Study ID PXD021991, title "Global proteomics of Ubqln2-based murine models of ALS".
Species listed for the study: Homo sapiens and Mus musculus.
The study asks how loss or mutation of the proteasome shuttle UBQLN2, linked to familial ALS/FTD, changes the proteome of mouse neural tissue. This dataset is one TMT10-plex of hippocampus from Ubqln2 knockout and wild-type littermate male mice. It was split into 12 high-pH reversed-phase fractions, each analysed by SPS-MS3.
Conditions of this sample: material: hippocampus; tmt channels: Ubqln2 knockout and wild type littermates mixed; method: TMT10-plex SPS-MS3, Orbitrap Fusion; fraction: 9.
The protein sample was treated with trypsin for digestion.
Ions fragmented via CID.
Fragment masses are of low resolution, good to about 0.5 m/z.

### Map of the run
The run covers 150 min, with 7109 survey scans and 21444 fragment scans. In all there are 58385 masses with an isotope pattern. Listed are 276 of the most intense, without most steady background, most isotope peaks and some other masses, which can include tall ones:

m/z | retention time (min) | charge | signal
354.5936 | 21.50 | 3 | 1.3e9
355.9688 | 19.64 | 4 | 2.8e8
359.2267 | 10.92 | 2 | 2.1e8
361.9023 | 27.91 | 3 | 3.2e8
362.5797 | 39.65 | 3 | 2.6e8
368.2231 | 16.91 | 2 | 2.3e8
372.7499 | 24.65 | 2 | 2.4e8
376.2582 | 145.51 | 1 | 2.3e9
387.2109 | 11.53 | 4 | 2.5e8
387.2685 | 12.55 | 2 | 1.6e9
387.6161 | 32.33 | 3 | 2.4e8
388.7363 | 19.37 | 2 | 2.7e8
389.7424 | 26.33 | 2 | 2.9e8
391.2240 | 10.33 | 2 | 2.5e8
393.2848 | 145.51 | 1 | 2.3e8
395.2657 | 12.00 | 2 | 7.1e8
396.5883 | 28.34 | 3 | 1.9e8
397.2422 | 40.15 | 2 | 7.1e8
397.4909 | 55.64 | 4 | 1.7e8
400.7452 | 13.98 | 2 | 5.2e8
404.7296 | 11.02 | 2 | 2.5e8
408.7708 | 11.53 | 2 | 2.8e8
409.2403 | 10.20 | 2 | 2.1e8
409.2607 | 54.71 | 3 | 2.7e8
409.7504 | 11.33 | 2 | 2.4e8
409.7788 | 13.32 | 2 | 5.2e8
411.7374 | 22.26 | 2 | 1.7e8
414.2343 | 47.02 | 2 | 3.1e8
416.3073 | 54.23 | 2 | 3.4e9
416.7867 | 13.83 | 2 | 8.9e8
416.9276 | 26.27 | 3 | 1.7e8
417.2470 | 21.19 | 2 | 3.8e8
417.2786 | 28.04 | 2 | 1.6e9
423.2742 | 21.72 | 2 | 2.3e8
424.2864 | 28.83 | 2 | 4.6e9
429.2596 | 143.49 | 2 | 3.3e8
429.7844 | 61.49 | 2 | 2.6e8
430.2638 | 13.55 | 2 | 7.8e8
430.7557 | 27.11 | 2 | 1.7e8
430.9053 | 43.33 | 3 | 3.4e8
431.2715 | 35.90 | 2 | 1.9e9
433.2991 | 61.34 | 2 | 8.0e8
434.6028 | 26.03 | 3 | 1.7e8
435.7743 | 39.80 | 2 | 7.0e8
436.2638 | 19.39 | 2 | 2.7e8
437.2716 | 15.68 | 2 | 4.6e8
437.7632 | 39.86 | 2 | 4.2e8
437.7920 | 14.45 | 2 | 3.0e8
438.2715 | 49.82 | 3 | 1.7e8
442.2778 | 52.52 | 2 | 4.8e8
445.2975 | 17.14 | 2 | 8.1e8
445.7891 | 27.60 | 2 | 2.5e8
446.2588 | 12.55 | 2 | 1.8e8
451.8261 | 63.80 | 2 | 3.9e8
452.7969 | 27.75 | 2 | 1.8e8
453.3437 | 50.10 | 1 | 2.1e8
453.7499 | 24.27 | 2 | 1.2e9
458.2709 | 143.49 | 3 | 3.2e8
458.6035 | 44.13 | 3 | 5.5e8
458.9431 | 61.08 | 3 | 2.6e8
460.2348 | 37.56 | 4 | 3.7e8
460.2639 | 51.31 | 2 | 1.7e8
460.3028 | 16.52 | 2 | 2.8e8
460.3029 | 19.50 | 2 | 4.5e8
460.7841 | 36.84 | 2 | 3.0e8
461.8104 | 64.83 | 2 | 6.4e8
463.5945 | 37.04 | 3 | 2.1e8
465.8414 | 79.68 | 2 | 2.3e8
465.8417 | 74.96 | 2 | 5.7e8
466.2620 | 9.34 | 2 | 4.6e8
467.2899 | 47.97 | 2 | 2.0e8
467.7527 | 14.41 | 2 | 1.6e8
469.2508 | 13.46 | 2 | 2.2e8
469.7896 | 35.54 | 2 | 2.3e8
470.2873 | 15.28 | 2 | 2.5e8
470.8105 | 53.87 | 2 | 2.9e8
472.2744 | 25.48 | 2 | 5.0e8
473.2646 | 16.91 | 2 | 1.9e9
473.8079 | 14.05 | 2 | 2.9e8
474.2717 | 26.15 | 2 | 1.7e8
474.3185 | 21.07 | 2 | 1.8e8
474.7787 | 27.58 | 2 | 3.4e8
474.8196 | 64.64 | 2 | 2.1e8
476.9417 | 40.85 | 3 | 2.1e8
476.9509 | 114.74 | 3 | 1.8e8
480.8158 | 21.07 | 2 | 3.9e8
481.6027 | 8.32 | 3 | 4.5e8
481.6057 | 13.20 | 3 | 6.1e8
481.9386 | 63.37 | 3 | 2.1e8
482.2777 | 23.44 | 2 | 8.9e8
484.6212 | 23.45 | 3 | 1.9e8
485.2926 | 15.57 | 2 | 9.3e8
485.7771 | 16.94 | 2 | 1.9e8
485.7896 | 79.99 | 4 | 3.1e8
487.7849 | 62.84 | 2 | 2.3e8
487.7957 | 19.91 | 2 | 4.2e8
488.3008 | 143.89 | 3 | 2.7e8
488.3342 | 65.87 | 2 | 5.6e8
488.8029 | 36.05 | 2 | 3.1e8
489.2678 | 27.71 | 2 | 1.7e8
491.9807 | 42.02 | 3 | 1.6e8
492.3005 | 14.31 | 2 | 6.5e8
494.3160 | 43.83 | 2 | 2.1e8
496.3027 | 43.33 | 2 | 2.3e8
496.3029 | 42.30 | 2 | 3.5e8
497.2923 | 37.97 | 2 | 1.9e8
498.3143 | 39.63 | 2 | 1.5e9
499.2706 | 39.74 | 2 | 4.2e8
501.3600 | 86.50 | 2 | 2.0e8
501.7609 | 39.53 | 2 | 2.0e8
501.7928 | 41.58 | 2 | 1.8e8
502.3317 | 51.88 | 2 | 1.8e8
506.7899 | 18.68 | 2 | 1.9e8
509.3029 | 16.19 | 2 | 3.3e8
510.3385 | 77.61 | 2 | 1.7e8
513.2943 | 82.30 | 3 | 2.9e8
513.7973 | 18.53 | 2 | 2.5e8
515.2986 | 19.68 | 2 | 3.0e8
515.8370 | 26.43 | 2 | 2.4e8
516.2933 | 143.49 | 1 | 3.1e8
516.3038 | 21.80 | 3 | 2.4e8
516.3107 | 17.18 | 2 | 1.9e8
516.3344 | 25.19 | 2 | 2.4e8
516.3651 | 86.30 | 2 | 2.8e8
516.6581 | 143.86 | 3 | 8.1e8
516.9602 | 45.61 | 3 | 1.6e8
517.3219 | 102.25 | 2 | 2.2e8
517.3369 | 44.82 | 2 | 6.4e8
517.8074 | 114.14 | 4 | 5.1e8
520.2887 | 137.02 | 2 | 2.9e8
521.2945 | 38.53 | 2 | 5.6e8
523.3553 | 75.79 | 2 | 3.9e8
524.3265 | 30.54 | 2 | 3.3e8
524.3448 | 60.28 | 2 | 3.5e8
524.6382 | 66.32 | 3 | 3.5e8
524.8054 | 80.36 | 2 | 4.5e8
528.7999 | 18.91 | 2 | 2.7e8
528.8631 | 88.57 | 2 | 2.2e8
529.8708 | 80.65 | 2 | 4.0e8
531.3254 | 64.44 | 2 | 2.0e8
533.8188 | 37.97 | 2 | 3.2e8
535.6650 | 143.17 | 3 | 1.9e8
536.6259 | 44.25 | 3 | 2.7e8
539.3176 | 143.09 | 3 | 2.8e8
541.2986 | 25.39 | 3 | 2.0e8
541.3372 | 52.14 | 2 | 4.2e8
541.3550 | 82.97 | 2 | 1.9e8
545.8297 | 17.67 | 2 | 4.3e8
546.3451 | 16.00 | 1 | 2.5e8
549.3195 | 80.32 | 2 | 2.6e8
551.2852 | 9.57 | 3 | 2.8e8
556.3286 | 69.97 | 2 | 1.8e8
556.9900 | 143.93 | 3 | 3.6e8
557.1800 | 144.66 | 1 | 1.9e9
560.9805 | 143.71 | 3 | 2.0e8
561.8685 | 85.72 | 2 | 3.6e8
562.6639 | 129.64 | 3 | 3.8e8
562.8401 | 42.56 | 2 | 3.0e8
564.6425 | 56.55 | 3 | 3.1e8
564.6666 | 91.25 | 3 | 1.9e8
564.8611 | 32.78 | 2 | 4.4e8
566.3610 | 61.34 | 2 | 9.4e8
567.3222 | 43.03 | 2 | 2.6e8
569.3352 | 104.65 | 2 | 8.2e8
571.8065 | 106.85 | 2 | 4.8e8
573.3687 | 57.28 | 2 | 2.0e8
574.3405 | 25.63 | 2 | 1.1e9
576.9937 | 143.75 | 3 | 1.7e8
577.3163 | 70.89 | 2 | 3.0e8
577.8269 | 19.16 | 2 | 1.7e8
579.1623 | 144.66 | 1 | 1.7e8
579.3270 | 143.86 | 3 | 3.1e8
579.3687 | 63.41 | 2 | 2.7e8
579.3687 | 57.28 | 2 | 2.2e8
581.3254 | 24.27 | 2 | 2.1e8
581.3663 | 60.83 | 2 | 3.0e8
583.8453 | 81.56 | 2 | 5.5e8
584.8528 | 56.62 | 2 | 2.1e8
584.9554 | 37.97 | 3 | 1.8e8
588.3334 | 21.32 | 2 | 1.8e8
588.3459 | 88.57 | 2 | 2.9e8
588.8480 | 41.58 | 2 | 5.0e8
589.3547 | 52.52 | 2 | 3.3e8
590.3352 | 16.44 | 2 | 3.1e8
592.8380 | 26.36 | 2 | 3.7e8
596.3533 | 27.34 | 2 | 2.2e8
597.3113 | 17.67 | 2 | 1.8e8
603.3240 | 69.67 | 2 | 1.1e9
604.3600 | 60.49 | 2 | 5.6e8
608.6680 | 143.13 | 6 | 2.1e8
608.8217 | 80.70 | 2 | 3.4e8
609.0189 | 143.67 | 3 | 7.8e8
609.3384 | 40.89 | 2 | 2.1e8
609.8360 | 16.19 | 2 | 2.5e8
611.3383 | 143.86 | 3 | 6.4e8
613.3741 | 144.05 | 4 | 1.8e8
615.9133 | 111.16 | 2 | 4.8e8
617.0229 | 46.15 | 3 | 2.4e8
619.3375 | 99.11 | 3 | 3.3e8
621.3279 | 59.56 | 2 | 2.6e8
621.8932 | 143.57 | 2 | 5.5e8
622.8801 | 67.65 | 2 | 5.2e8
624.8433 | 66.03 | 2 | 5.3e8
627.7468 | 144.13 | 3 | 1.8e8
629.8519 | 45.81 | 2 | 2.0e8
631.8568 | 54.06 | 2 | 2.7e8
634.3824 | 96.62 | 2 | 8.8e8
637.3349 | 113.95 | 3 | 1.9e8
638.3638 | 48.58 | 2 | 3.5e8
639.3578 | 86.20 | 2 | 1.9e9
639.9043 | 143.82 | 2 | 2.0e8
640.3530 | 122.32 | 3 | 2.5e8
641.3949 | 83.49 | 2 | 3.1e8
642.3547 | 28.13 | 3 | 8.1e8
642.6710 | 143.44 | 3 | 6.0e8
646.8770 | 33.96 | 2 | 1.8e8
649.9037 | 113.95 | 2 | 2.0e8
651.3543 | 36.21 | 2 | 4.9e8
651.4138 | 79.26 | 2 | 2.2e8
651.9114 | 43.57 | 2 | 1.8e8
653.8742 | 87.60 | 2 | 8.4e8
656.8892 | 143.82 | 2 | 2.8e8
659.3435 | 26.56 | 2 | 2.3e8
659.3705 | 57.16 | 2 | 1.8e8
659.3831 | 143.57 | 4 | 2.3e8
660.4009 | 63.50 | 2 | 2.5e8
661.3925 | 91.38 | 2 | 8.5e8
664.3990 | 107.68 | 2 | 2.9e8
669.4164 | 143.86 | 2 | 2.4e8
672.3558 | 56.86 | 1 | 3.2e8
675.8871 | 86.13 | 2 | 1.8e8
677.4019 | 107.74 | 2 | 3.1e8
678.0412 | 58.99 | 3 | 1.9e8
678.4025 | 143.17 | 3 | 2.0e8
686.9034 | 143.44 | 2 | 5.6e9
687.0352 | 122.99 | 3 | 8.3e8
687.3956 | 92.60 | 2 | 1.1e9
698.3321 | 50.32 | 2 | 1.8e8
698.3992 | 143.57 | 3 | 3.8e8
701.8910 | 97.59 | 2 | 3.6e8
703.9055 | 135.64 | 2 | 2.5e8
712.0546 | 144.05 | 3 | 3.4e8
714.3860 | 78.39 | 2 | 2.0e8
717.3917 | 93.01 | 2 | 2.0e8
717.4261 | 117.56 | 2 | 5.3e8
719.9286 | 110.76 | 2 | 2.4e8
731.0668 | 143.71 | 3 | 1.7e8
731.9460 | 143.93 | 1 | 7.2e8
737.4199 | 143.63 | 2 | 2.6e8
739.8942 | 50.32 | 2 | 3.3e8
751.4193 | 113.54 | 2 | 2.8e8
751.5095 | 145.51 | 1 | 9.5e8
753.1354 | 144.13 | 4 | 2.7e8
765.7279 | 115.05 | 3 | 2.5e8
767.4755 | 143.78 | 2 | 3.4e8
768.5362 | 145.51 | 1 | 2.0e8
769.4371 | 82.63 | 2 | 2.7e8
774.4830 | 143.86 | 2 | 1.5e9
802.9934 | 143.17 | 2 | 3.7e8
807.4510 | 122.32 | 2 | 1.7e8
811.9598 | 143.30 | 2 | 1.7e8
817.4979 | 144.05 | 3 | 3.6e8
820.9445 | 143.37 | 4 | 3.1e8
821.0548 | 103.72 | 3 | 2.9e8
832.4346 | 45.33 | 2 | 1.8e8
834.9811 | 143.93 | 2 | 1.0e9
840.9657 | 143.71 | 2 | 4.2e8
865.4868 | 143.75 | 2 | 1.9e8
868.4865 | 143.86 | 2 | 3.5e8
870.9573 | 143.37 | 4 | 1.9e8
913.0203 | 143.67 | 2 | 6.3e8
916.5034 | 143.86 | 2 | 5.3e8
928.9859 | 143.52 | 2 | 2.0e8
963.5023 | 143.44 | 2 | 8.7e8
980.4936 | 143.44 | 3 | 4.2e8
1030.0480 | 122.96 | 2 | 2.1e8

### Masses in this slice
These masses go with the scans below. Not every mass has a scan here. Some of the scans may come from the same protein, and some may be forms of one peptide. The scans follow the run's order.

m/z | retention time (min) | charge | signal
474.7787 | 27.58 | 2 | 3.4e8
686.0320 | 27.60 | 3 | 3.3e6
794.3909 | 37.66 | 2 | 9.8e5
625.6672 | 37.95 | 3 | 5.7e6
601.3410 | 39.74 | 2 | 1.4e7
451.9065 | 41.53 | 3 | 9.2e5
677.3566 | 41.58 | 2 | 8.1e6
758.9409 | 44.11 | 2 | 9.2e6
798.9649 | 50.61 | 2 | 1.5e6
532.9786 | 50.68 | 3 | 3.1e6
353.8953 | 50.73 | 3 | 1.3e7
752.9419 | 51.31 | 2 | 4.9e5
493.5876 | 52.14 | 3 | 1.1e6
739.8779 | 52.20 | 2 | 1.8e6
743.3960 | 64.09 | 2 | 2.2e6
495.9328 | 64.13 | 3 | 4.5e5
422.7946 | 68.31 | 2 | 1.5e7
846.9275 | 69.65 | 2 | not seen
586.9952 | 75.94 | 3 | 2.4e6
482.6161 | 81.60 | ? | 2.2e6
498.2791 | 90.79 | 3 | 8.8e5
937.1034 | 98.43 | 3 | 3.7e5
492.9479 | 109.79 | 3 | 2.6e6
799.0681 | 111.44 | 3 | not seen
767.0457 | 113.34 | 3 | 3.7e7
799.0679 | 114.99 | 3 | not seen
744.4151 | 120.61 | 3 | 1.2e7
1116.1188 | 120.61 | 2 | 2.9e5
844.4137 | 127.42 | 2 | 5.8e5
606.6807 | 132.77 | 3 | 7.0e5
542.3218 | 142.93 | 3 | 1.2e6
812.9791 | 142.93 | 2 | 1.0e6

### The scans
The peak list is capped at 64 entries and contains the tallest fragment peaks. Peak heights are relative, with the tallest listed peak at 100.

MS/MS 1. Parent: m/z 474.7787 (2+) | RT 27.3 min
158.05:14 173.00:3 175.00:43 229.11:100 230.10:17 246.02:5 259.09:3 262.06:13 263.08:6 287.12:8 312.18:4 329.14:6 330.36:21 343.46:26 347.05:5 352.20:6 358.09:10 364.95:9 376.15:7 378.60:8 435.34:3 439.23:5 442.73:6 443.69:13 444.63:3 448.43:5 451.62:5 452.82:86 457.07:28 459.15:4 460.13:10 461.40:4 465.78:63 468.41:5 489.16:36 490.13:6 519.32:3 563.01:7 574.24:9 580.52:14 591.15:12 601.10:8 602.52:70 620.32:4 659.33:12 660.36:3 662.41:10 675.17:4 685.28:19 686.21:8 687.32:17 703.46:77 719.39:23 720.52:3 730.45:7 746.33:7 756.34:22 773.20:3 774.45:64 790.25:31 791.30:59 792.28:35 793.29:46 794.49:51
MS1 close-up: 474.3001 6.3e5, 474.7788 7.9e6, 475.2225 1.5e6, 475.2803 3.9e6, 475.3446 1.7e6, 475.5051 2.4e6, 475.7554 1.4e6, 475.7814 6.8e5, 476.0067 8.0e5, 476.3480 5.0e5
Best candidate: (tmt)-GAMLTAR
Confidence: confident, 99%
Not ruled out: none in contention
Protein: Intercellular adhesion molecule 5 (Icam5, Q60625)
Fragment matches: b5 703.46, b4 602.52, b6 774.45, parent-H2O++ 465.78, y1 175.00, b3 489.16, b6-H2O 756.34, a2 330.36, b5-H2O 685.28, y1-NH3 158.05, y5 591.15, b2 358.09, y4 460.13, y6 662.41, y5-NH3 or a4 574.24, b5-H2O M+1 686.21, b1 287.12, b3 M+1 490.13, y3-H2O 329.14, y2 246.02, y3 347.05, a3 461.40, a1 259.09

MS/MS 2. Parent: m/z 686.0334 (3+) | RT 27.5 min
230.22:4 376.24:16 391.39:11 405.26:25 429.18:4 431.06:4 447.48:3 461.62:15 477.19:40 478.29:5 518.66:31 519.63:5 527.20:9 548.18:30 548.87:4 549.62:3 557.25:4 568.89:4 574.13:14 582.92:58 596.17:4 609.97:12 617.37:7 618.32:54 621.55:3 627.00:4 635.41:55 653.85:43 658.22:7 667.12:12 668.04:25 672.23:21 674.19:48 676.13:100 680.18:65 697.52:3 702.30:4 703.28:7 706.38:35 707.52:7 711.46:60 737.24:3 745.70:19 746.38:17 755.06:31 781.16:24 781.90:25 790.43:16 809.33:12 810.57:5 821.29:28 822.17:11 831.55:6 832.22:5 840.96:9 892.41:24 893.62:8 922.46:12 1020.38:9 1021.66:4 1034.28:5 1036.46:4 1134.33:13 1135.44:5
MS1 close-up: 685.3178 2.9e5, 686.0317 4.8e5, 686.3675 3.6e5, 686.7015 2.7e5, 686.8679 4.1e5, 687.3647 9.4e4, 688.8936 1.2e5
Best candidate: (tmt)-AQQDHLNQADASATK(tmt)
Confidence: confident, 99%
Not ruled out: none in contention
Protein: Protein Hook homolog 1 (Hook1, Q8BIL5)
Fragment matches: b10++ 676.13, parent-H2O+++ 680.18, b11++ 711.46, b8++ 582.92, y4 635.41, b9++ 618.32, y2 477.19, y5 706.38, b7++ 518.66, b12++ 755.06, y3 548.18, y6 821.29, b5++ 405.26, y7 892.41, b4 672.23, b12-H2O++ 745.70, b13++ 790.43, y1 376.24, b6++ 461.62, b5 809.33, b6 922.46, y6 M+1 822.17, y8 1020.38, b14++ 840.96, y5 M+1 707.52, y4-H2O 617.37, y2 M+1 478.29, b7 1036.46, b11-H2O++ 702.30, b2 429.18, b3 557.25

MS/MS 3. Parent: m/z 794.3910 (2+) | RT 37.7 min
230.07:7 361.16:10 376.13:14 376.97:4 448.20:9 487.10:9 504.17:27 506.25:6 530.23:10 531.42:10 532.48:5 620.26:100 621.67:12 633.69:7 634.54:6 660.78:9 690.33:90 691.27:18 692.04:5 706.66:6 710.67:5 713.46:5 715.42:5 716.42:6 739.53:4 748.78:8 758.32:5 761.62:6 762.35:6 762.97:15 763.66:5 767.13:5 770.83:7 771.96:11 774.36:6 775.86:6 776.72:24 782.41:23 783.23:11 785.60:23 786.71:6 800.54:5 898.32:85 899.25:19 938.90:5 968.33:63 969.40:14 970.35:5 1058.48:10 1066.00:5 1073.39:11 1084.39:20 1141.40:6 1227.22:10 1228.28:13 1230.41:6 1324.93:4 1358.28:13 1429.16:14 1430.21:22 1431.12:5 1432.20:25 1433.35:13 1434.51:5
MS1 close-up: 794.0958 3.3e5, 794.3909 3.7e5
Best candidate: (tmt)-MSGDYN(deam)GEQK(tmt)
Confidence: confident, 99%
Not ruled out: none in contention
Protein: Inactive phospholipase C-like protein 1 (Plcl1, Q3USB7)
Fragment matches: b4 620.26, y4 690.33, b6 898.32, y6 968.33, y2 504.17, parent-H2O++ 785.60, b8 1084.39, b6 M+1 899.25, y4 M+1 691.27, y1 376.13, y6 M+1 969.40, b1 361.16, b2 448.20, b3-H2O 487.10, y1 M+1 376.97

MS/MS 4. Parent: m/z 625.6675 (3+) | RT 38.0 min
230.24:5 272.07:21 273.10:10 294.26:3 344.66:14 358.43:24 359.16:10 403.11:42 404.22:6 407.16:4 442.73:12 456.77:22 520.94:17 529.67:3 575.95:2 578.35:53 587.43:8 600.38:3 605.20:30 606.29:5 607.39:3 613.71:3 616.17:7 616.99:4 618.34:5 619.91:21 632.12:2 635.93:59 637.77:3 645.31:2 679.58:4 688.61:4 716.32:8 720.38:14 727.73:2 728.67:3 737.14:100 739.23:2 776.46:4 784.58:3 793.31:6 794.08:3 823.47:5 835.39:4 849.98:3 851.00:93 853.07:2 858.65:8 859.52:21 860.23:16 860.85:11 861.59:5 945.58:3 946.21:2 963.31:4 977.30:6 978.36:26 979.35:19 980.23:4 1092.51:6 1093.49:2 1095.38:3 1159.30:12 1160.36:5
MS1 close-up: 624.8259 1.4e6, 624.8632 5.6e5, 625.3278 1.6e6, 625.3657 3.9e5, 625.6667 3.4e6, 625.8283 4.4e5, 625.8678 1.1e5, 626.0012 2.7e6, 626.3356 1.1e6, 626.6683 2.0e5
Best candidate: (tmt)-K(tmt)EPVQDDSDLDR
Confidence: confident, 99%
Not ruled out: none in contention
Protein: Cytoplasmic dynein 1 intermediate chain 1 (Dync1i1, O88485)
Fragment matches: b9++ 737.14, b11++ 851.00, b7++ 635.93, b6++ 578.35, y3 403.11, y5 605.20, b4++ 456.77, y2-H2O 272.07, parent-H2O+++ 619.91, b5++ 520.94, y6 720.38, y10 1159.30, b2++ 359.16, b2 716.32, b1 587.43, y3 M+1 404.22, b10++ 793.31, y5 M+1 606.29, y10 M+1 1160.36, y7 835.39, y8 963.31

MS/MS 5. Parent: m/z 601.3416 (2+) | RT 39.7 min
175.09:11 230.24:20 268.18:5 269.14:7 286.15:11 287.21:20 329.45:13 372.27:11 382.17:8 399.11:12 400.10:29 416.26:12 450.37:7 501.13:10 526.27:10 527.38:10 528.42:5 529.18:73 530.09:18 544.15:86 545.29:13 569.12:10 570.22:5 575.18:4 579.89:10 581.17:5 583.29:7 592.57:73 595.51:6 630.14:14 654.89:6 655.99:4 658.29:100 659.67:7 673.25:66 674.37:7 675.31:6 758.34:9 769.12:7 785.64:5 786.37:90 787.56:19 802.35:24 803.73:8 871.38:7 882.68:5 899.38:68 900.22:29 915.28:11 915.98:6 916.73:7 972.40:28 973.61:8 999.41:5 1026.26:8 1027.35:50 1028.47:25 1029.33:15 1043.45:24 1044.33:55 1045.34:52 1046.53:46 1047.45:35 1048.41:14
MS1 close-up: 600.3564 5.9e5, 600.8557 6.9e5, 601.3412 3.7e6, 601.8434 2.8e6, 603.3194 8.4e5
Best candidate: (tmt)-GLEEQLQR
Confidence: confident, 99%
Not ruled out: none in contention
Protein: Rootletin (Crocc, Q8CJ40)
Fragment matches: b4 658.29, b5 786.37, y4 544.15, parent-H2O++ 592.57, b3 529.18, b6 899.38, y5 673.25, b7 1027.35, b2 400.10, b6 M+1 900.22, b7 M+1 1028.47, y6 802.35, b1 287.21, b5 M+1 787.56, b3 M+1 530.09, y4 M+1 545.29, y3-NH3 399.11, y3 416.26, y1 175.09, y7 915.28, a2 372.27, a3 501.13, a5 758.34, b2-H2O 382.17, y5 M+1 674.37, a6 871.38, a7 999.41

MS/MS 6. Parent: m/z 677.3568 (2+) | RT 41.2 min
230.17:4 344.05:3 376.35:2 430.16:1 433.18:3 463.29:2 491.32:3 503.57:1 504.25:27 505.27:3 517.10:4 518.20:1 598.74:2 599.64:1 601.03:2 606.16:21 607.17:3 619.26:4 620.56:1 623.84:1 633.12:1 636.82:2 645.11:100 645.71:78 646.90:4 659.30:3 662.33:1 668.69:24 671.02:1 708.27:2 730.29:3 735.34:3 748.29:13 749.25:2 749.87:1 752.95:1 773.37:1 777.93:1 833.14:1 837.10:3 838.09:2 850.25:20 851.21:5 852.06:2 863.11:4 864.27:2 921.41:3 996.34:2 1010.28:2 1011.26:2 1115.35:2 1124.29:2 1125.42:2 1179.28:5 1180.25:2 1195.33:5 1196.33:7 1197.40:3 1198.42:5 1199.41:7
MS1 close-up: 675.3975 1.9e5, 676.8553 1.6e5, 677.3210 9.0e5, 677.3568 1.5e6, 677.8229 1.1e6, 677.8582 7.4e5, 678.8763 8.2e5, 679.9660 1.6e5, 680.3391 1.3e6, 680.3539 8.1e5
Best candidate: (tmt)-NFDEDAGK(tmt)
Confidence: confident, 99%
Not ruled out: none in contention
Protein: Formin-2 (Fmn2, Q9JL04)
Fragment matches: y3 504.25, b3 606.16, b5 850.25, y5 748.29, b5 M+1 851.21, y4 619.26, y2 433.18, b1 344.05, b2 491.32, y5-H2O 730.29, y3 M+1 505.27, b4 735.34, b3 M+1 607.17, b6 921.41, y7 1010.28, y5 M+1 749.25

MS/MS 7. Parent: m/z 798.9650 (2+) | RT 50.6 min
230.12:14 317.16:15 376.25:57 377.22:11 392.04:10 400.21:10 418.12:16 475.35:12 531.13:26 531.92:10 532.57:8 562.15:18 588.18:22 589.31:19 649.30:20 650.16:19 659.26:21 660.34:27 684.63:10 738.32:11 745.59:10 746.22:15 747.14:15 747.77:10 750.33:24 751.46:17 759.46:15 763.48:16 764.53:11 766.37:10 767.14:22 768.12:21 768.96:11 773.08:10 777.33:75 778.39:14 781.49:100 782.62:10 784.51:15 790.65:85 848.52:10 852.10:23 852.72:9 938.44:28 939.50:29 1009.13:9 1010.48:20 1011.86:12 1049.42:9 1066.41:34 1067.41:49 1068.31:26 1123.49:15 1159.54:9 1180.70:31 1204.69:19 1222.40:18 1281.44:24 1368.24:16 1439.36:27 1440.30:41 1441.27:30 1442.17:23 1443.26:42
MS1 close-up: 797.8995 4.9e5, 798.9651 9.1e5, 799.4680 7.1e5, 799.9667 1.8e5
Best candidate: (tmt)-STLGASTTSSVK(tmt)
Confidence: confident, 99%
Not ruled out: none in contention
Protein: 480-kDa ankyrinG (Ank3, W6PPR4)
Fragment matches: parent-NH3++ 790.65, y1 376.25, y9 1066.41, y7 938.44, b3 531.13, y5 750.33, b4 588.18, b5 659.26, y4 649.30, y3 562.15, b2 418.12, b1 317.16, b6 746.22, y2 475.35, y1 M+1 377.22, b2-H2O 400.21, y9-NH3 1049.42

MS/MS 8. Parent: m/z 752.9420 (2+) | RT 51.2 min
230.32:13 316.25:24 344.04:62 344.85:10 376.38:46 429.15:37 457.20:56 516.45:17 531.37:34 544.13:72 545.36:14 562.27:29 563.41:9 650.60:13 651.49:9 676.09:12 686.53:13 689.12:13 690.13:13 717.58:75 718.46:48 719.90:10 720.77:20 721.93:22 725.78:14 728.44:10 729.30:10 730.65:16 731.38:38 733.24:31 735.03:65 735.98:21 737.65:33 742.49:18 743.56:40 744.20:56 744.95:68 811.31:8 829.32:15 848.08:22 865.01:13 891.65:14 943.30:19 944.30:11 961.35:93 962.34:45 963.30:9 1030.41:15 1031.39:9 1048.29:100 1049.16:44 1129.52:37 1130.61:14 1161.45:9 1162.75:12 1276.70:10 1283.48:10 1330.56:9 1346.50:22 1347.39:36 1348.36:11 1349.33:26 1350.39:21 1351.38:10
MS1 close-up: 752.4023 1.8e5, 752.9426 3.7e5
Best candidate: (tmt)-NISPSTNSVK(tmt)
Confidence: confident, 99%
Not ruled out: none in contention
Protein: Vasculin (Gpbp1, Q6NXH3)
Fragment matches: y8 1048.29, y7 961.35, b3 544.13, b1 344.04, b2 457.20, parent-H2O++ 744.20, y1 376.38, y7 M+1 962.34, y8 M+1 1049.16, a2 429.15, b9 1129.52, y3 562.27, a1 316.25, b7 943.30, b8 1030.41, b6 829.32, b9 M+1 1130.61, y4 676.09, b7 M+1 944.30, b5 728.44, y3 M+1 563.41, y9 1161.45, b8 M+1 1031.39, b6-H2O 811.31

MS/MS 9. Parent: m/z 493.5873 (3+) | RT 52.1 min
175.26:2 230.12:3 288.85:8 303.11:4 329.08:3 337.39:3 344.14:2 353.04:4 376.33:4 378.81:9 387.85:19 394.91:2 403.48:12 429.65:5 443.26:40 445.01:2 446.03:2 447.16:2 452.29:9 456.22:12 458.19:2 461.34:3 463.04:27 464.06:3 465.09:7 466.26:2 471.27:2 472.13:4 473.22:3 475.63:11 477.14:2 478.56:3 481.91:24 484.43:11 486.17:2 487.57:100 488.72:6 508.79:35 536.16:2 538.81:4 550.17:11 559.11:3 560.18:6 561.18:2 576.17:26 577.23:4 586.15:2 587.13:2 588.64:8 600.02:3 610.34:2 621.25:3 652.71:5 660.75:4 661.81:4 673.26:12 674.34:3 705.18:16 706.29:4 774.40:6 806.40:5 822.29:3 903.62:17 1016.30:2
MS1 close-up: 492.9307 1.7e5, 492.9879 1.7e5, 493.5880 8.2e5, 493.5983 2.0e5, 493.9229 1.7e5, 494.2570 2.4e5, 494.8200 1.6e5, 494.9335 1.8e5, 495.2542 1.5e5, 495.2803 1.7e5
Best candidate: (tmt)-SGADLTEIC(cam)QR
Confidence: confident, 99%
Not ruled out: none in contention
Protein: Transitional endoplasmic reticulum ATPase (Vcp, Q01853)
Fragment matches: parent-H2O+++ 487.57, b7-H2O++ 443.26, b8++ 508.79, y3 463.04, y4 576.17, b6++ 387.85, y5 705.18, y6++ 403.48, b5 673.26, b7++ 452.29, b6-H2O++ 378.81, b9++ 588.64, b4 560.18, b6 774.40, y6 806.40, y5++ 353.04, y5 M+1 706.29, y4 M+1 577.23, y2 303.11, y3 M+1 464.06, b5 M+1 674.34, b4 M+1 561.18

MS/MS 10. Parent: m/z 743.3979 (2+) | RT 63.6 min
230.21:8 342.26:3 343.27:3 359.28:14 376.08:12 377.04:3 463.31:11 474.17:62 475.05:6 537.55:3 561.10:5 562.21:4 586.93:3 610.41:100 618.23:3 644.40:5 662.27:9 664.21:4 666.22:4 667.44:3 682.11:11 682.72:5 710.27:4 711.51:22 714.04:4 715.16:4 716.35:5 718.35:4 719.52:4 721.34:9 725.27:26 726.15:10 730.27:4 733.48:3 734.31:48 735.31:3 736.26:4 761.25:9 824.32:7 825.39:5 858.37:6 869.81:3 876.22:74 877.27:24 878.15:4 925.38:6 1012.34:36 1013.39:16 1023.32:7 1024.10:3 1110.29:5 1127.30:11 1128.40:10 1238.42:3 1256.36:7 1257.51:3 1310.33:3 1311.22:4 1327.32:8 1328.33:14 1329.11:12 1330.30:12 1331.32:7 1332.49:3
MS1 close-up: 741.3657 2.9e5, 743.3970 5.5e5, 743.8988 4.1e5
Best candidate: (tmt)-EN(deam)STVDFSK(tmt)
Confidence: confident, 99%
Not ruled out: none in contention
Protein: Sodium-driven chloride bicarbonate exchanger (Slc4a10, Q5DTL9) (or a close relative)
Fragment matches: y3 610.41, b6 876.22, b2 474.17, parent-H2O++ 734.31, y7 1012.34, y4 725.27, b6 M+1 877.27, y7 M+1 1013.39, b1 or y1-NH3 359.28, y1 376.08, y8 1127.30, y2 or y6++ 463.31, y4 M+1 726.15, y8 M+1 1128.40, b5 761.25, b4 662.27, y5 824.32, b7 1023.32, b2 M+1 475.05, b6-H2O 858.37, y6 925.38, b3 561.10, y1 M+1 377.04

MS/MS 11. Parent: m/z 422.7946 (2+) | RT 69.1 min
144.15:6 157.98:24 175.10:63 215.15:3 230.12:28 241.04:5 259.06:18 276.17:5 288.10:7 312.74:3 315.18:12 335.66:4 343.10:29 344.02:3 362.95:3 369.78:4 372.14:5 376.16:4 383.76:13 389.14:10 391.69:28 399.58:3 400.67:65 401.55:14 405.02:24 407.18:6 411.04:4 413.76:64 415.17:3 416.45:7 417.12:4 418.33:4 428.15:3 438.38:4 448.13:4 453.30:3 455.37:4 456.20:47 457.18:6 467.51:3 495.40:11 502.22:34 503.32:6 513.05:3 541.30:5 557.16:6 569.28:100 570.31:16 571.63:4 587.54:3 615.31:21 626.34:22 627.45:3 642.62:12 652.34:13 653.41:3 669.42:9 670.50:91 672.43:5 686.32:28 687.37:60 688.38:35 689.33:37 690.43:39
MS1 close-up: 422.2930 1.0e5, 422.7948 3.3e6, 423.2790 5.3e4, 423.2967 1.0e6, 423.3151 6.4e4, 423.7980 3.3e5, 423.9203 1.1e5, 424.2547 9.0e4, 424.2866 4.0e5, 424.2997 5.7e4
Best candidate: unassigned

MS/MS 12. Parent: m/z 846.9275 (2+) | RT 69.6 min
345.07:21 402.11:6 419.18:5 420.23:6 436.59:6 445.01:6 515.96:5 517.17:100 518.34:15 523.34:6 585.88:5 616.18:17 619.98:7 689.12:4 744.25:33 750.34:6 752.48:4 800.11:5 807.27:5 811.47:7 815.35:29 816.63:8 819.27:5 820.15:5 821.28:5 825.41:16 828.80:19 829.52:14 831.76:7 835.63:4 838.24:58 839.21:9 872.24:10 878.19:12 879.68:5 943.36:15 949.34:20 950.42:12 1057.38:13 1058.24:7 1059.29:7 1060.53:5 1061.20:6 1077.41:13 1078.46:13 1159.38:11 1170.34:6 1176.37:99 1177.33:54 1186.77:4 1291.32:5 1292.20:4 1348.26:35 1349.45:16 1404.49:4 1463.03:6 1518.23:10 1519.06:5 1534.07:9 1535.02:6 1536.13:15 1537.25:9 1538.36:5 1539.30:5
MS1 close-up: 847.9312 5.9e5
Best candidate: (tmt)-DGDVQAGANLSFNR
Confidence: confident, 99%
Not ruled out: none in contention
Protein: Cytoplasmic dynein 1 intermediate chain 1 (Dync1i1, O88485)
Fragment matches: b3 517.17, y11 1176.37, parent-H2O++ 838.24, y11 M+1 1177.33, b5 744.25, b6 815.35, b1 345.07, y9 949.34, b4 616.18, b8 943.36, b3 M+1 518.34, b9 1057.38, y10 1077.41, y8 878.19, y9 M+1 950.42, y11-NH3 1159.38, b7 872.24, b9 M+1 1058.24, b2 402.11, b10 1170.34, y6 750.34, b12 1404.49

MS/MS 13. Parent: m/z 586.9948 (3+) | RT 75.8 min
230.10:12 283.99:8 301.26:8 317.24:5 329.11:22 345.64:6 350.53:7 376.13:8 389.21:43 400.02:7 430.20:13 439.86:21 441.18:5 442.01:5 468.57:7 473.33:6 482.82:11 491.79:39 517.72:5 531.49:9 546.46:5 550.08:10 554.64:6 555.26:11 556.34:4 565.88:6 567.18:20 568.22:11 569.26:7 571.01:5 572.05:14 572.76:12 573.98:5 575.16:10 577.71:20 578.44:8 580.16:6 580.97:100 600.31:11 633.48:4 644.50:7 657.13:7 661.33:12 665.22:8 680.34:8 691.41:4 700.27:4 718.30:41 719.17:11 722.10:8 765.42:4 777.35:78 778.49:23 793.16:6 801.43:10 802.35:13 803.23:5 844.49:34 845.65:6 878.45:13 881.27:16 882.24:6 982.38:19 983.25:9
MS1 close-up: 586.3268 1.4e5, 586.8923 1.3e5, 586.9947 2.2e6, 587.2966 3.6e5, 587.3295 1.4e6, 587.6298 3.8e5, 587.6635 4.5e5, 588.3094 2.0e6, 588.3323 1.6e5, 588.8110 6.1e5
Best candidate: (tmt)-AATTSGYTPLHLAAR
Confidence: confident, 99%
Not ruled out: none in contention
Protein: 480-kDa ankyrinG (Ank3, W6PPR4)
Fragment matches: parent-H2O+++ 580.97, y7 777.35, y7++ 389.21, b6 718.30, b8++ 491.79, y7 M+1 778.49, y8++ 439.86, y5 567.18, b8 982.38, b7 881.27, y4 430.20, y8 878.45, b5 661.33, b6 M+1 719.17, b8-H2O++ 482.82, b8 M+1 983.25, y6 680.34, b11++ 665.22, b7 M+1 882.24, b3 473.33, y3 317.24, b7++ 441.18, b6-H2O 700.27

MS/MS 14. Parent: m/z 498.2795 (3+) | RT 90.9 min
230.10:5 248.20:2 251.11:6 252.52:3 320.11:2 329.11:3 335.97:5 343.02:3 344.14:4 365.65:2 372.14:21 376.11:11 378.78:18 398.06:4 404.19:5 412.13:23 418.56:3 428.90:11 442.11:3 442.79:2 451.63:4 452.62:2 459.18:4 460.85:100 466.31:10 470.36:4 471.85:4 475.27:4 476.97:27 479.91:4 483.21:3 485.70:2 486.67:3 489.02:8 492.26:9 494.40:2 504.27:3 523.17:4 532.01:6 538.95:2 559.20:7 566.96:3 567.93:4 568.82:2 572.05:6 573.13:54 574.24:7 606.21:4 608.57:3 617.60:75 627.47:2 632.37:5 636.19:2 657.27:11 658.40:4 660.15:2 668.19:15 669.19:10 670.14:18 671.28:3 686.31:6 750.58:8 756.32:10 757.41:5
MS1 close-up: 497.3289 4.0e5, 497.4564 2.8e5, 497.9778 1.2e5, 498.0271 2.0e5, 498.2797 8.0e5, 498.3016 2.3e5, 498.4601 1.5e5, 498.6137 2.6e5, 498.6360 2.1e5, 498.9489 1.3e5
Best candidate: (tmt)-EVDLHFM(ox)K(tmt)
Confidence: confident, 98%
Not ruled out: none in contention
Protein: Sodium-driven chloride bicarbonate exchanger (Slc4a10, Q5DTL9)
Fragment matches: y5++ 460.85, b3 573.13, b5++ 412.13, y7+++ 378.78, y3 670.14, b4-H2O 668.19, y1 376.11, parent-H2O+++ 492.26, b3 M+1 574.24, b4 686.31, y2 523.17, y3 M+1 671.28

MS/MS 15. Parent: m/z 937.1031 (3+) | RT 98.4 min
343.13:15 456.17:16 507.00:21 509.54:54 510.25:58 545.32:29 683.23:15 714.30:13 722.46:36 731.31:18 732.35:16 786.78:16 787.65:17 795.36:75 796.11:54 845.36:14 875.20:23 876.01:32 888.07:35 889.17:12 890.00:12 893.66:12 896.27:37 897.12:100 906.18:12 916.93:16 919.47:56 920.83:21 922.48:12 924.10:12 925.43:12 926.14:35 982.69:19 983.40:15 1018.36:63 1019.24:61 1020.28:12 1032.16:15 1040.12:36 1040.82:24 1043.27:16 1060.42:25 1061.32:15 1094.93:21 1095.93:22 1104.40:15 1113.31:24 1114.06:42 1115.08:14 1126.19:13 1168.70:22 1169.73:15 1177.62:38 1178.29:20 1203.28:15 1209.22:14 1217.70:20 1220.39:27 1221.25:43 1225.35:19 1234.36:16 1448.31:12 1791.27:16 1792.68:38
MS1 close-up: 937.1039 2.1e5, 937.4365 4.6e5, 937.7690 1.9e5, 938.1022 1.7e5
Best candidate: NEVLQFNTNC(cam)PEC(cam)NAPAQTNMK(tmt)
Confidence: confident, 99%
Not ruled out: none in contention
Protein: Zinc finger protein ZPR1 (Zpr1, Q62384)
Fragment matches: y12++ 795.36, y7 1018.36, y7++ 509.54, y18++ 1177.62, b15++ 896.27, y16++ 1040.12, y4 722.46, y8++ 545.32, b10 1220.39, b9 1060.42, y17++ 1113.31, y13++ 875.20, y2 507.00, b19++ 1094.93, b21++ 1217.70, y15++ 982.69, b6 731.31, b4 456.17, y19++ 1234.36, b10-NH3 or y9 1203.28, b3 343.13, y17-H2O++ 1104.40, b9 M+1 1061.32, b7 845.36, b6-NH3 714.30

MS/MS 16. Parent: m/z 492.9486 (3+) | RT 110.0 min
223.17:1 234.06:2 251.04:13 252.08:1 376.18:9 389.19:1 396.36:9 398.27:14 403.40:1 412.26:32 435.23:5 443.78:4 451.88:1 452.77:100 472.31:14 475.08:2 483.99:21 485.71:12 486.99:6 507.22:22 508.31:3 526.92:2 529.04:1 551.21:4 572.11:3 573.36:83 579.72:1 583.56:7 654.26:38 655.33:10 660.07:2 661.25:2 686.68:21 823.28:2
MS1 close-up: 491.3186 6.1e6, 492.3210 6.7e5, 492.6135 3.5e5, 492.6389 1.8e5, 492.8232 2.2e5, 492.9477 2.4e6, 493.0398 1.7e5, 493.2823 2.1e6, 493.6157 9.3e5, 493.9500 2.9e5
Against scan 14, the neutral mass is about 15.99 Da lighter. Shared peaks include scan 14's b3, b5++ and y1. Shifted by that mass, divided by the ion's charge: scan 14's y2 to 507.22, y3 to 654.26, y5++ to 452.77.
Best candidate: (tmt)-EVDLHFMK(tmt)
Confidence: confident, 99%
Not ruled out: none in contention
Protein: Sodium-driven chloride bicarbonate exchanger (Slc4a10, Q5DTL9)
Fragment matches: y5++ 452.77, b3 573.36, y3 654.26, b5++ 412.26, y2 507.22, b6++ 485.71, y3 M+1 655.33, y1 376.18, y4++ 396.36, parent-H2O+++ 486.99, y5-H2O++ 443.78, y2 M+1 508.31

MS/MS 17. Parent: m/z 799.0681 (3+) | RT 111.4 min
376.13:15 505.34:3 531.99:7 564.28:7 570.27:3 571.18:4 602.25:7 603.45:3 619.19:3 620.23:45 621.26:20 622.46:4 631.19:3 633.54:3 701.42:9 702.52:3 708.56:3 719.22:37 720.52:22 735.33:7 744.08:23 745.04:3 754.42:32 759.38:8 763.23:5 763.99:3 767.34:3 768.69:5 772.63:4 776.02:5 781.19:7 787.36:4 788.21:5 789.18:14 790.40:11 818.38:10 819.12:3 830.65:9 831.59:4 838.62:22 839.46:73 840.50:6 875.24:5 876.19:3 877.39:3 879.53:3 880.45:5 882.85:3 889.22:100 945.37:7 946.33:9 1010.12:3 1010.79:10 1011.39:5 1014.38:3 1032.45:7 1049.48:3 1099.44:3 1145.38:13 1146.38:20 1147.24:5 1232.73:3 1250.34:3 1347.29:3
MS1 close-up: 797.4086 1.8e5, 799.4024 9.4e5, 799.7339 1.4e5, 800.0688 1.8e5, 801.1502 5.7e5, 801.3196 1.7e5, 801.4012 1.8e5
Best candidate: (tmt)-C(cam)PTDELSLSNC(cam)AVVN(deam)EK(tmt)
Confidence: confident, 98%
Not ruled out: none in contention
Protein: Vesicle-fusing ATPase (Nsf, P46460)
Fragment matches: y6 889.22, y3 620.23, y4 719.22, b13++ or y13-NH3++ 838.62, y3 M+1 621.26, y8-NH3 1146.38, y1 376.13, b12++ 789.18, b8 1145.38, b16++ 1010.79, y5 818.38, y4-H2O 701.42, b6 945.37, y3-H2O 602.25, y8-NH3 M+1 1147.24, b3-H2O 570.27, y4-H2O M+1 702.52, y2 505.34, y7 1049.48, b7-H2O 1014.38

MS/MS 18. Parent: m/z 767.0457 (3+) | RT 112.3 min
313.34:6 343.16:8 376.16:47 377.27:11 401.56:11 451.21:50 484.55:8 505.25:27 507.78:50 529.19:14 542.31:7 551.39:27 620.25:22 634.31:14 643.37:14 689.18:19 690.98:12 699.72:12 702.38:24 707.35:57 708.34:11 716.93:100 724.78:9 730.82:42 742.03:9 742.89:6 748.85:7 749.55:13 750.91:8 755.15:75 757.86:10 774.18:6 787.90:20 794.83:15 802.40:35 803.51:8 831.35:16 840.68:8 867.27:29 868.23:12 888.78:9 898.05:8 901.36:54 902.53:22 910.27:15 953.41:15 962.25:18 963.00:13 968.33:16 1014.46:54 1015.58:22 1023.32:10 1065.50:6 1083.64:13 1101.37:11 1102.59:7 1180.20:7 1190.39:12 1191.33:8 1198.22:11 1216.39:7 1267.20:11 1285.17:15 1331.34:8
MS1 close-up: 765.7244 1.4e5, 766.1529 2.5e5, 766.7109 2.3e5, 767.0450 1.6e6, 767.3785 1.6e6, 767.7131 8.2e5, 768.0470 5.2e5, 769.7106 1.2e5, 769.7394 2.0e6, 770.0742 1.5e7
Best candidate: (tmt)-EAVC(cam)IVLSDDTC(cam)SDEK(tmt)
Confidence: confident, 99%
Not ruled out: none in contention
Protein: Transitional endoplasmic reticulum ATPase (Vcp, Q01853)
Fragment matches: b11++ 716.93, y4 707.35, b7 1014.46, b6 901.36, b6++ 451.21, b7++ 507.78, y1 376.16, b5 802.40, y5 867.27, b8++ 551.39, y2 505.25, b7 M+1 1015.58, y3 620.25, b6 M+1 902.53, b12-H2O++ 787.90, b4 689.18, b13-H2O++ 831.35, y6 968.33, b15-H2O++ 953.41, y9-H2O++ 634.31, y9++ 643.37, b3 529.19, y11++ 749.55, y5 M+1 868.23, y10++ 699.72, b8 1101.37, y4 M+1 708.34, y1 M+1 377.27, b14-H2O++ 888.78, b14++ 898.05, y6++ 484.55, b5 M+1 803.51, b9 1216.39, y7-H2O 1065.50

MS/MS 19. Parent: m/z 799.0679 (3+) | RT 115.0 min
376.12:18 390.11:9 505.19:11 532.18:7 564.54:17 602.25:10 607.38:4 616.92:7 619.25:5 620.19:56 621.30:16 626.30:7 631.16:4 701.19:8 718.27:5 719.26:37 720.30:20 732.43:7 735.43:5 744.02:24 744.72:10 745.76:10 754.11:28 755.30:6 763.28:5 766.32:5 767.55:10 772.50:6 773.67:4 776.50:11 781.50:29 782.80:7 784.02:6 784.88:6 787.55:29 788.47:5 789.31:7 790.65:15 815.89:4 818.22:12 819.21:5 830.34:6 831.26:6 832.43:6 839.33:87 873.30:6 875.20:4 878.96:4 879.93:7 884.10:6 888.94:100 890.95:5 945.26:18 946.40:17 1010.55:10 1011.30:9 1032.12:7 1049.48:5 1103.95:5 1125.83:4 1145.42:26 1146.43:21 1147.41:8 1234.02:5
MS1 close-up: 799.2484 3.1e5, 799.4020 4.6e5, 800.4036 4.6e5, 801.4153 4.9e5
Same precursor as scan 17, but 4 min later. Shared peaks include scan 17's b12++, b16++, y1, y2, y3, y4, y5 and y7.
Best candidate: (tmt)-C(cam)PTDELSLSNC(cam)AVVN(deam)EK(tmt)
Confidence: probable, 85%
Not ruled out: none in contention
Protein: Vesicle-fusing ATPase (Nsf, P46460)
Fragment matches: b13++ 839.33, y3 620.19, y4 719.26, b11++ 754.11, b8 1145.42, b8 M+1 1146.43, y4 M+1 720.30, b6 945.26, y1 376.12, y3 M+1 621.30, y5 818.22, y2 505.19, b16++ 1010.55, y3-H2O 602.25, b11-H2O++ 744.72, b1 390.11, y4-H2O 701.19, b12++ 789.31, y7 1049.48, y5 M+1 819.21

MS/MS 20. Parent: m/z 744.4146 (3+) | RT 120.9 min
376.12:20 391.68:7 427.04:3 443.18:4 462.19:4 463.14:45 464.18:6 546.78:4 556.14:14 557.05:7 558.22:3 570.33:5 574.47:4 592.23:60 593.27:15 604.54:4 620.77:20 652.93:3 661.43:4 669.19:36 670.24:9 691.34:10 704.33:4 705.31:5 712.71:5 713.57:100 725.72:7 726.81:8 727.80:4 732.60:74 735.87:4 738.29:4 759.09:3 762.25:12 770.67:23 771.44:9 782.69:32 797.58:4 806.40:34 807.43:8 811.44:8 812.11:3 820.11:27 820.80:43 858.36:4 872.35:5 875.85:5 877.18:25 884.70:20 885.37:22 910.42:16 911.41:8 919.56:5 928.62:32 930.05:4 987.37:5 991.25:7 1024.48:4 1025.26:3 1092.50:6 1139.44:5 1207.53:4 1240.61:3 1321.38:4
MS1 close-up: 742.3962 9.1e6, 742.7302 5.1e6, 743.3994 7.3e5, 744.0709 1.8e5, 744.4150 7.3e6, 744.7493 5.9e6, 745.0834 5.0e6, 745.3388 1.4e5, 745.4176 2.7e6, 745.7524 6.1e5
Best candidate: (tmt)-AAALLLQNDTNADVESK(tmt)
Confidence: confident, 99%
Not ruled out: none in contention
Protein: 480-kDa ankyrinG (Ank3, W6PPR4)
Fragment matches: b12++ 713.57, y3 592.23, y2 463.14, b14++ 820.80, b5 669.19, y5 806.40, b16++ 928.62, y6 877.18, b13++ 770.67, b15++ 885.37, b10++ 620.77, y1 376.12, b7 910.42, y3 M+1 593.27, b4 556.14, b13-H2O++ or b13-NH3++ 762.25, y4 691.34, b5 M+1 670.24, b7 M+1 911.41, y5 M+1 807.43, b4 M+1 557.05, y7 991.25, y2 M+1 464.18, y8 1092.50, b9++ 570.33, b9 1139.44, y10++ 661.43, b3 443.18, y9 1207.53, b8 1024.48, y10 1321.38, y8++ 546.78, b10 1240.61

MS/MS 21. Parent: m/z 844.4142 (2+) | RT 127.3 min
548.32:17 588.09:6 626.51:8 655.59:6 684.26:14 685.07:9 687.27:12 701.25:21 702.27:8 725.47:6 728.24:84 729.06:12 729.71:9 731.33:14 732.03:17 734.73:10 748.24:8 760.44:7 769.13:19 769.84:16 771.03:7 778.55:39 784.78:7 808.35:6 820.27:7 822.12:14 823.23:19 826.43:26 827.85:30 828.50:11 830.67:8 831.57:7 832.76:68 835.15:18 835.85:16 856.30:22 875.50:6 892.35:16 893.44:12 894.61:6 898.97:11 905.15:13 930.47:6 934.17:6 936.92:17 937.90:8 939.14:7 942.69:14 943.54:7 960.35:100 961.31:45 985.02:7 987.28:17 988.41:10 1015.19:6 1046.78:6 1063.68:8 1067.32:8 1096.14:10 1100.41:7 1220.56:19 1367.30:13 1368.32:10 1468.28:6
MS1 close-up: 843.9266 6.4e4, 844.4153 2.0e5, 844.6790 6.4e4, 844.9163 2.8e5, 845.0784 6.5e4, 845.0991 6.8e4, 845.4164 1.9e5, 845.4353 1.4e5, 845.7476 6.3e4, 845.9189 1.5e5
Best candidate: (tmt)-DAATIMQPYFTSN
Confidence: confident, 99%
Not ruled out: none in contention
Protein: Cytoplasmic dynein 1 heavy chain 1 (Dync1h1, Q9JHU4)
Fragment matches: b7 960.35, y6 728.24, b7 M+1 961.31, y7 856.30, b5 701.25, b9 1220.56, parent-H2O++ 835.15, y8 987.28, y6 M+1 729.06, y8 M+1 988.41, b5 M+1 702.27, y9 1100.41, b4 588.09

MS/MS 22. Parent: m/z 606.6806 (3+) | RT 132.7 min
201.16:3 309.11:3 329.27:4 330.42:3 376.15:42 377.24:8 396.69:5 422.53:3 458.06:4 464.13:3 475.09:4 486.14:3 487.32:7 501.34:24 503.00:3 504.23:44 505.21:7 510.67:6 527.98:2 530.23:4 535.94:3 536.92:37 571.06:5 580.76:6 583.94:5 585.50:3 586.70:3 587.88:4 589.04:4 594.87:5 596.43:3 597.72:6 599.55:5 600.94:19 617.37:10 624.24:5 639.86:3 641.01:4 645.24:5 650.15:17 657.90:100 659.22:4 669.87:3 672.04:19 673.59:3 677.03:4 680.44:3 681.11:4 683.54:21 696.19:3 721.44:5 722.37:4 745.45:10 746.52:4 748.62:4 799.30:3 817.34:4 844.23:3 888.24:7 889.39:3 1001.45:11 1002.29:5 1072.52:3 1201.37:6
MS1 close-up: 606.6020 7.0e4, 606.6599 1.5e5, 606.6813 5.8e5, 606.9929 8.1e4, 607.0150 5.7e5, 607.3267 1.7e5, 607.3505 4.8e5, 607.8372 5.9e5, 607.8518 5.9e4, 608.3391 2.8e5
Best candidate: (tmt)-AELESEIAELQK(tmt)
Confidence: confident, 99%
Not ruled out: none in contention
Protein: Protein FosB (Fosb, P13346)
Fragment matches: b10++ 657.90, y2 504.23, y1 376.15, b8++ 536.92, b7++ 501.34, b4 672.04, b7 1001.45, y3 617.37, y1 M+1 377.24, y2 M+1 505.21, b6 888.24, b9 1201.37, b7 M+1 1002.29, y5 817.34, y7++ 530.23, b8 1072.52, b6 M+1 889.39

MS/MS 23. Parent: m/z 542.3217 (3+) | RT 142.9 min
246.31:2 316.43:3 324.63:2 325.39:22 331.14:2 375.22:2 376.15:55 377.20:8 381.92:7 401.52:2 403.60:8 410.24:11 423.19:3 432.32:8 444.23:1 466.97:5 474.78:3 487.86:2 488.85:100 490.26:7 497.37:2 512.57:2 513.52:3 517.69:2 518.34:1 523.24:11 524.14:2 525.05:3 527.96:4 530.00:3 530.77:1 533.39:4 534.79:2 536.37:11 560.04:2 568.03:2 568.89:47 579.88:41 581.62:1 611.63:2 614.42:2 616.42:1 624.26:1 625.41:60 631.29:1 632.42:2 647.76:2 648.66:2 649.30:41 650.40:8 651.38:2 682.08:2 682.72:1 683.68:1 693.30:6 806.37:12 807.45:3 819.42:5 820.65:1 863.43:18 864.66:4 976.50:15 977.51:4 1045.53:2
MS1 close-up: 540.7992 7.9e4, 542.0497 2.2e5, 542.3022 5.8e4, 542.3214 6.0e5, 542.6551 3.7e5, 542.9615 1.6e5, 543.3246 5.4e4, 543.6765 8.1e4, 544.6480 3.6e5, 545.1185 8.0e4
Best candidate: (tmt)-TSQFLGIC(cam)IK(tmt)
Confidence: confident, 99%
Not ruled out: none in contention
Protein: Large ribosomal subunit protein bL19m (Mrpl19, Q9D338)
Fragment matches: b7++ 488.85, b9++ 625.41, y1 376.15, b8++ 568.89, y3 649.30, y3++ 325.39, b6 863.43, b7 976.50, b5 806.37, y5++ 410.24, parent-H2O+++ 536.37, y1 M+1 377.20, b5++ 403.60, b6++ 432.32, y3 M+1 650.40, y4++ 381.92, b4 693.30, y5 819.42, y6++ 466.97, b7 M+1 977.51, b5 M+1 807.45, b6-H2O++ 423.19

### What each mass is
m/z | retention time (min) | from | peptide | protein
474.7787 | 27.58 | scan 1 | (tmt)-GAMLTAR | Icam5
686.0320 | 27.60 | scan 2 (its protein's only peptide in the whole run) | (tmt)-AQQDHLNQADASATK(tmt) | Hook1 (rests on one peptide)
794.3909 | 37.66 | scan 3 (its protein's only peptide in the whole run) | (tmt)-MSGDYN(deam)GEQK(tmt) | Plcl1 (rests on one peptide)
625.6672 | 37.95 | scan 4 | (tmt)-K(tmt)EPVQDDSDLDR | Dync1i1
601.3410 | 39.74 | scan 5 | (tmt)-GLEEQLQR | Crocc
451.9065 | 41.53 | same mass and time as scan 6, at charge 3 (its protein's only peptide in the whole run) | (tmt)-NFDEDAGK(tmt) | Fmn2 (rests on one peptide)
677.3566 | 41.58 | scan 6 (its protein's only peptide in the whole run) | (tmt)-NFDEDAGK(tmt) | Fmn2 (rests on one peptide)
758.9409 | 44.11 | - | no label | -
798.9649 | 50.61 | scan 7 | (tmt)-STLGASTTSSVK(tmt) | Ank3
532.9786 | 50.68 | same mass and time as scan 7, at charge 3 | (tmt)-STLGASTTSSVK(tmt) | Ank3
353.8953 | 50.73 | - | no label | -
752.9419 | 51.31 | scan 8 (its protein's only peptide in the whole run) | (tmt)-NISPSTNSVK(tmt) | Gpbp1 (rests on one peptide)
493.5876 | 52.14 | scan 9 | (tmt)-SGADLTEIC(cam)QR | Vcp
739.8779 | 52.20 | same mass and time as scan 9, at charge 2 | (tmt)-SGADLTEIC(cam)QR | Vcp
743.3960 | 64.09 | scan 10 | (tmt)-EN(deam)STVDFSK(tmt) | Slc4a10 (or a close relative)
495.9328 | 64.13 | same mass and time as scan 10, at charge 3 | (tmt)-EN(deam)STVDFSK(tmt) | Slc4a10 (or a close relative)
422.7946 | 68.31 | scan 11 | no label | -
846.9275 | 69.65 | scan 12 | (tmt)-DGDVQAGANLSFNR | Dync1i1
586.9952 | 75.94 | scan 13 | (tmt)-AATTSGYTPLHLAAR | Ank3
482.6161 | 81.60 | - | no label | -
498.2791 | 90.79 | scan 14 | (tmt)-EVDLHFM(ox)K(tmt) | Slc4a10
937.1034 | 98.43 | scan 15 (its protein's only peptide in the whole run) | NEVLQFNTNC(cam)PEC(cam)NAPAQTNMK(tmt) | Zpr1 (rests on one peptide)
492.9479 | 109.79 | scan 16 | (tmt)-EVDLHFMK(tmt) | Slc4a10
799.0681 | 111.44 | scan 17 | (tmt)-C(cam)PTDELSLSNC(cam)AVVN(deam)EK(tmt) | Nsf
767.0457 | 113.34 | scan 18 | (tmt)-EAVC(cam)IVLSDDTC(cam)SDEK(tmt) | Vcp
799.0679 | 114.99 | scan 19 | (tmt)-C(cam)PTDELSLSNC(cam)AVVN(deam)EK(tmt) | Nsf
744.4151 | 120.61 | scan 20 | (tmt)-AAALLLQNDTNADVESK(tmt) | Ank3
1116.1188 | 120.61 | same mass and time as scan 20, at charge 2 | (tmt)-AAALLLQNDTNADVESK(tmt) | Ank3
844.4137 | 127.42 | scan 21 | (tmt)-DAATIMQPYFTSN | Dync1h1
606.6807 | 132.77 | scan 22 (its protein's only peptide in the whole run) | (tmt)-AELESEIAELQK(tmt) | Fosb (rests on one peptide)
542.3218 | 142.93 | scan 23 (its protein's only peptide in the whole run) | (tmt)-TSQFLGIC(cam)IK(tmt) | Mrpl19 (rests on one peptide)
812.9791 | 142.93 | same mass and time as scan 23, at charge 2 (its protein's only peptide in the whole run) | (tmt)-TSQFLGIC(cam)IK(tmt) | Mrpl19 (rests on one peptide)

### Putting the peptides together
- Scans 4 and 12: 2 peptides of Cytoplasmic dynein 1 intermediate chain 1 (Dync1i1, O88485). These scans cover residues 43-54 and 247-260 of its 628 residues.
- Scans 7, 13 and 20: 3 peptides of 480-kDa ankyrinG (Ank3, W6PPR4). These scans cover residues 217-233, 527-541 and 1550-1561 of its 4332 residues.
- Scans 9 and 18: 2 peptides of Transitional endoplasmic reticulum ATPase (Vcp, Q01853). These scans cover residues 66-81 and 683-693 of its 806 residues.
- Scans 10, 14 and 16: 2 peptides of Sodium-driven chloride bicarbonate exchanger (Slc4a10, Q5DTL9). These scans cover residues 278-286 and 316-323 of its 1118 residues. 1 of the peptides could also come from a close relative.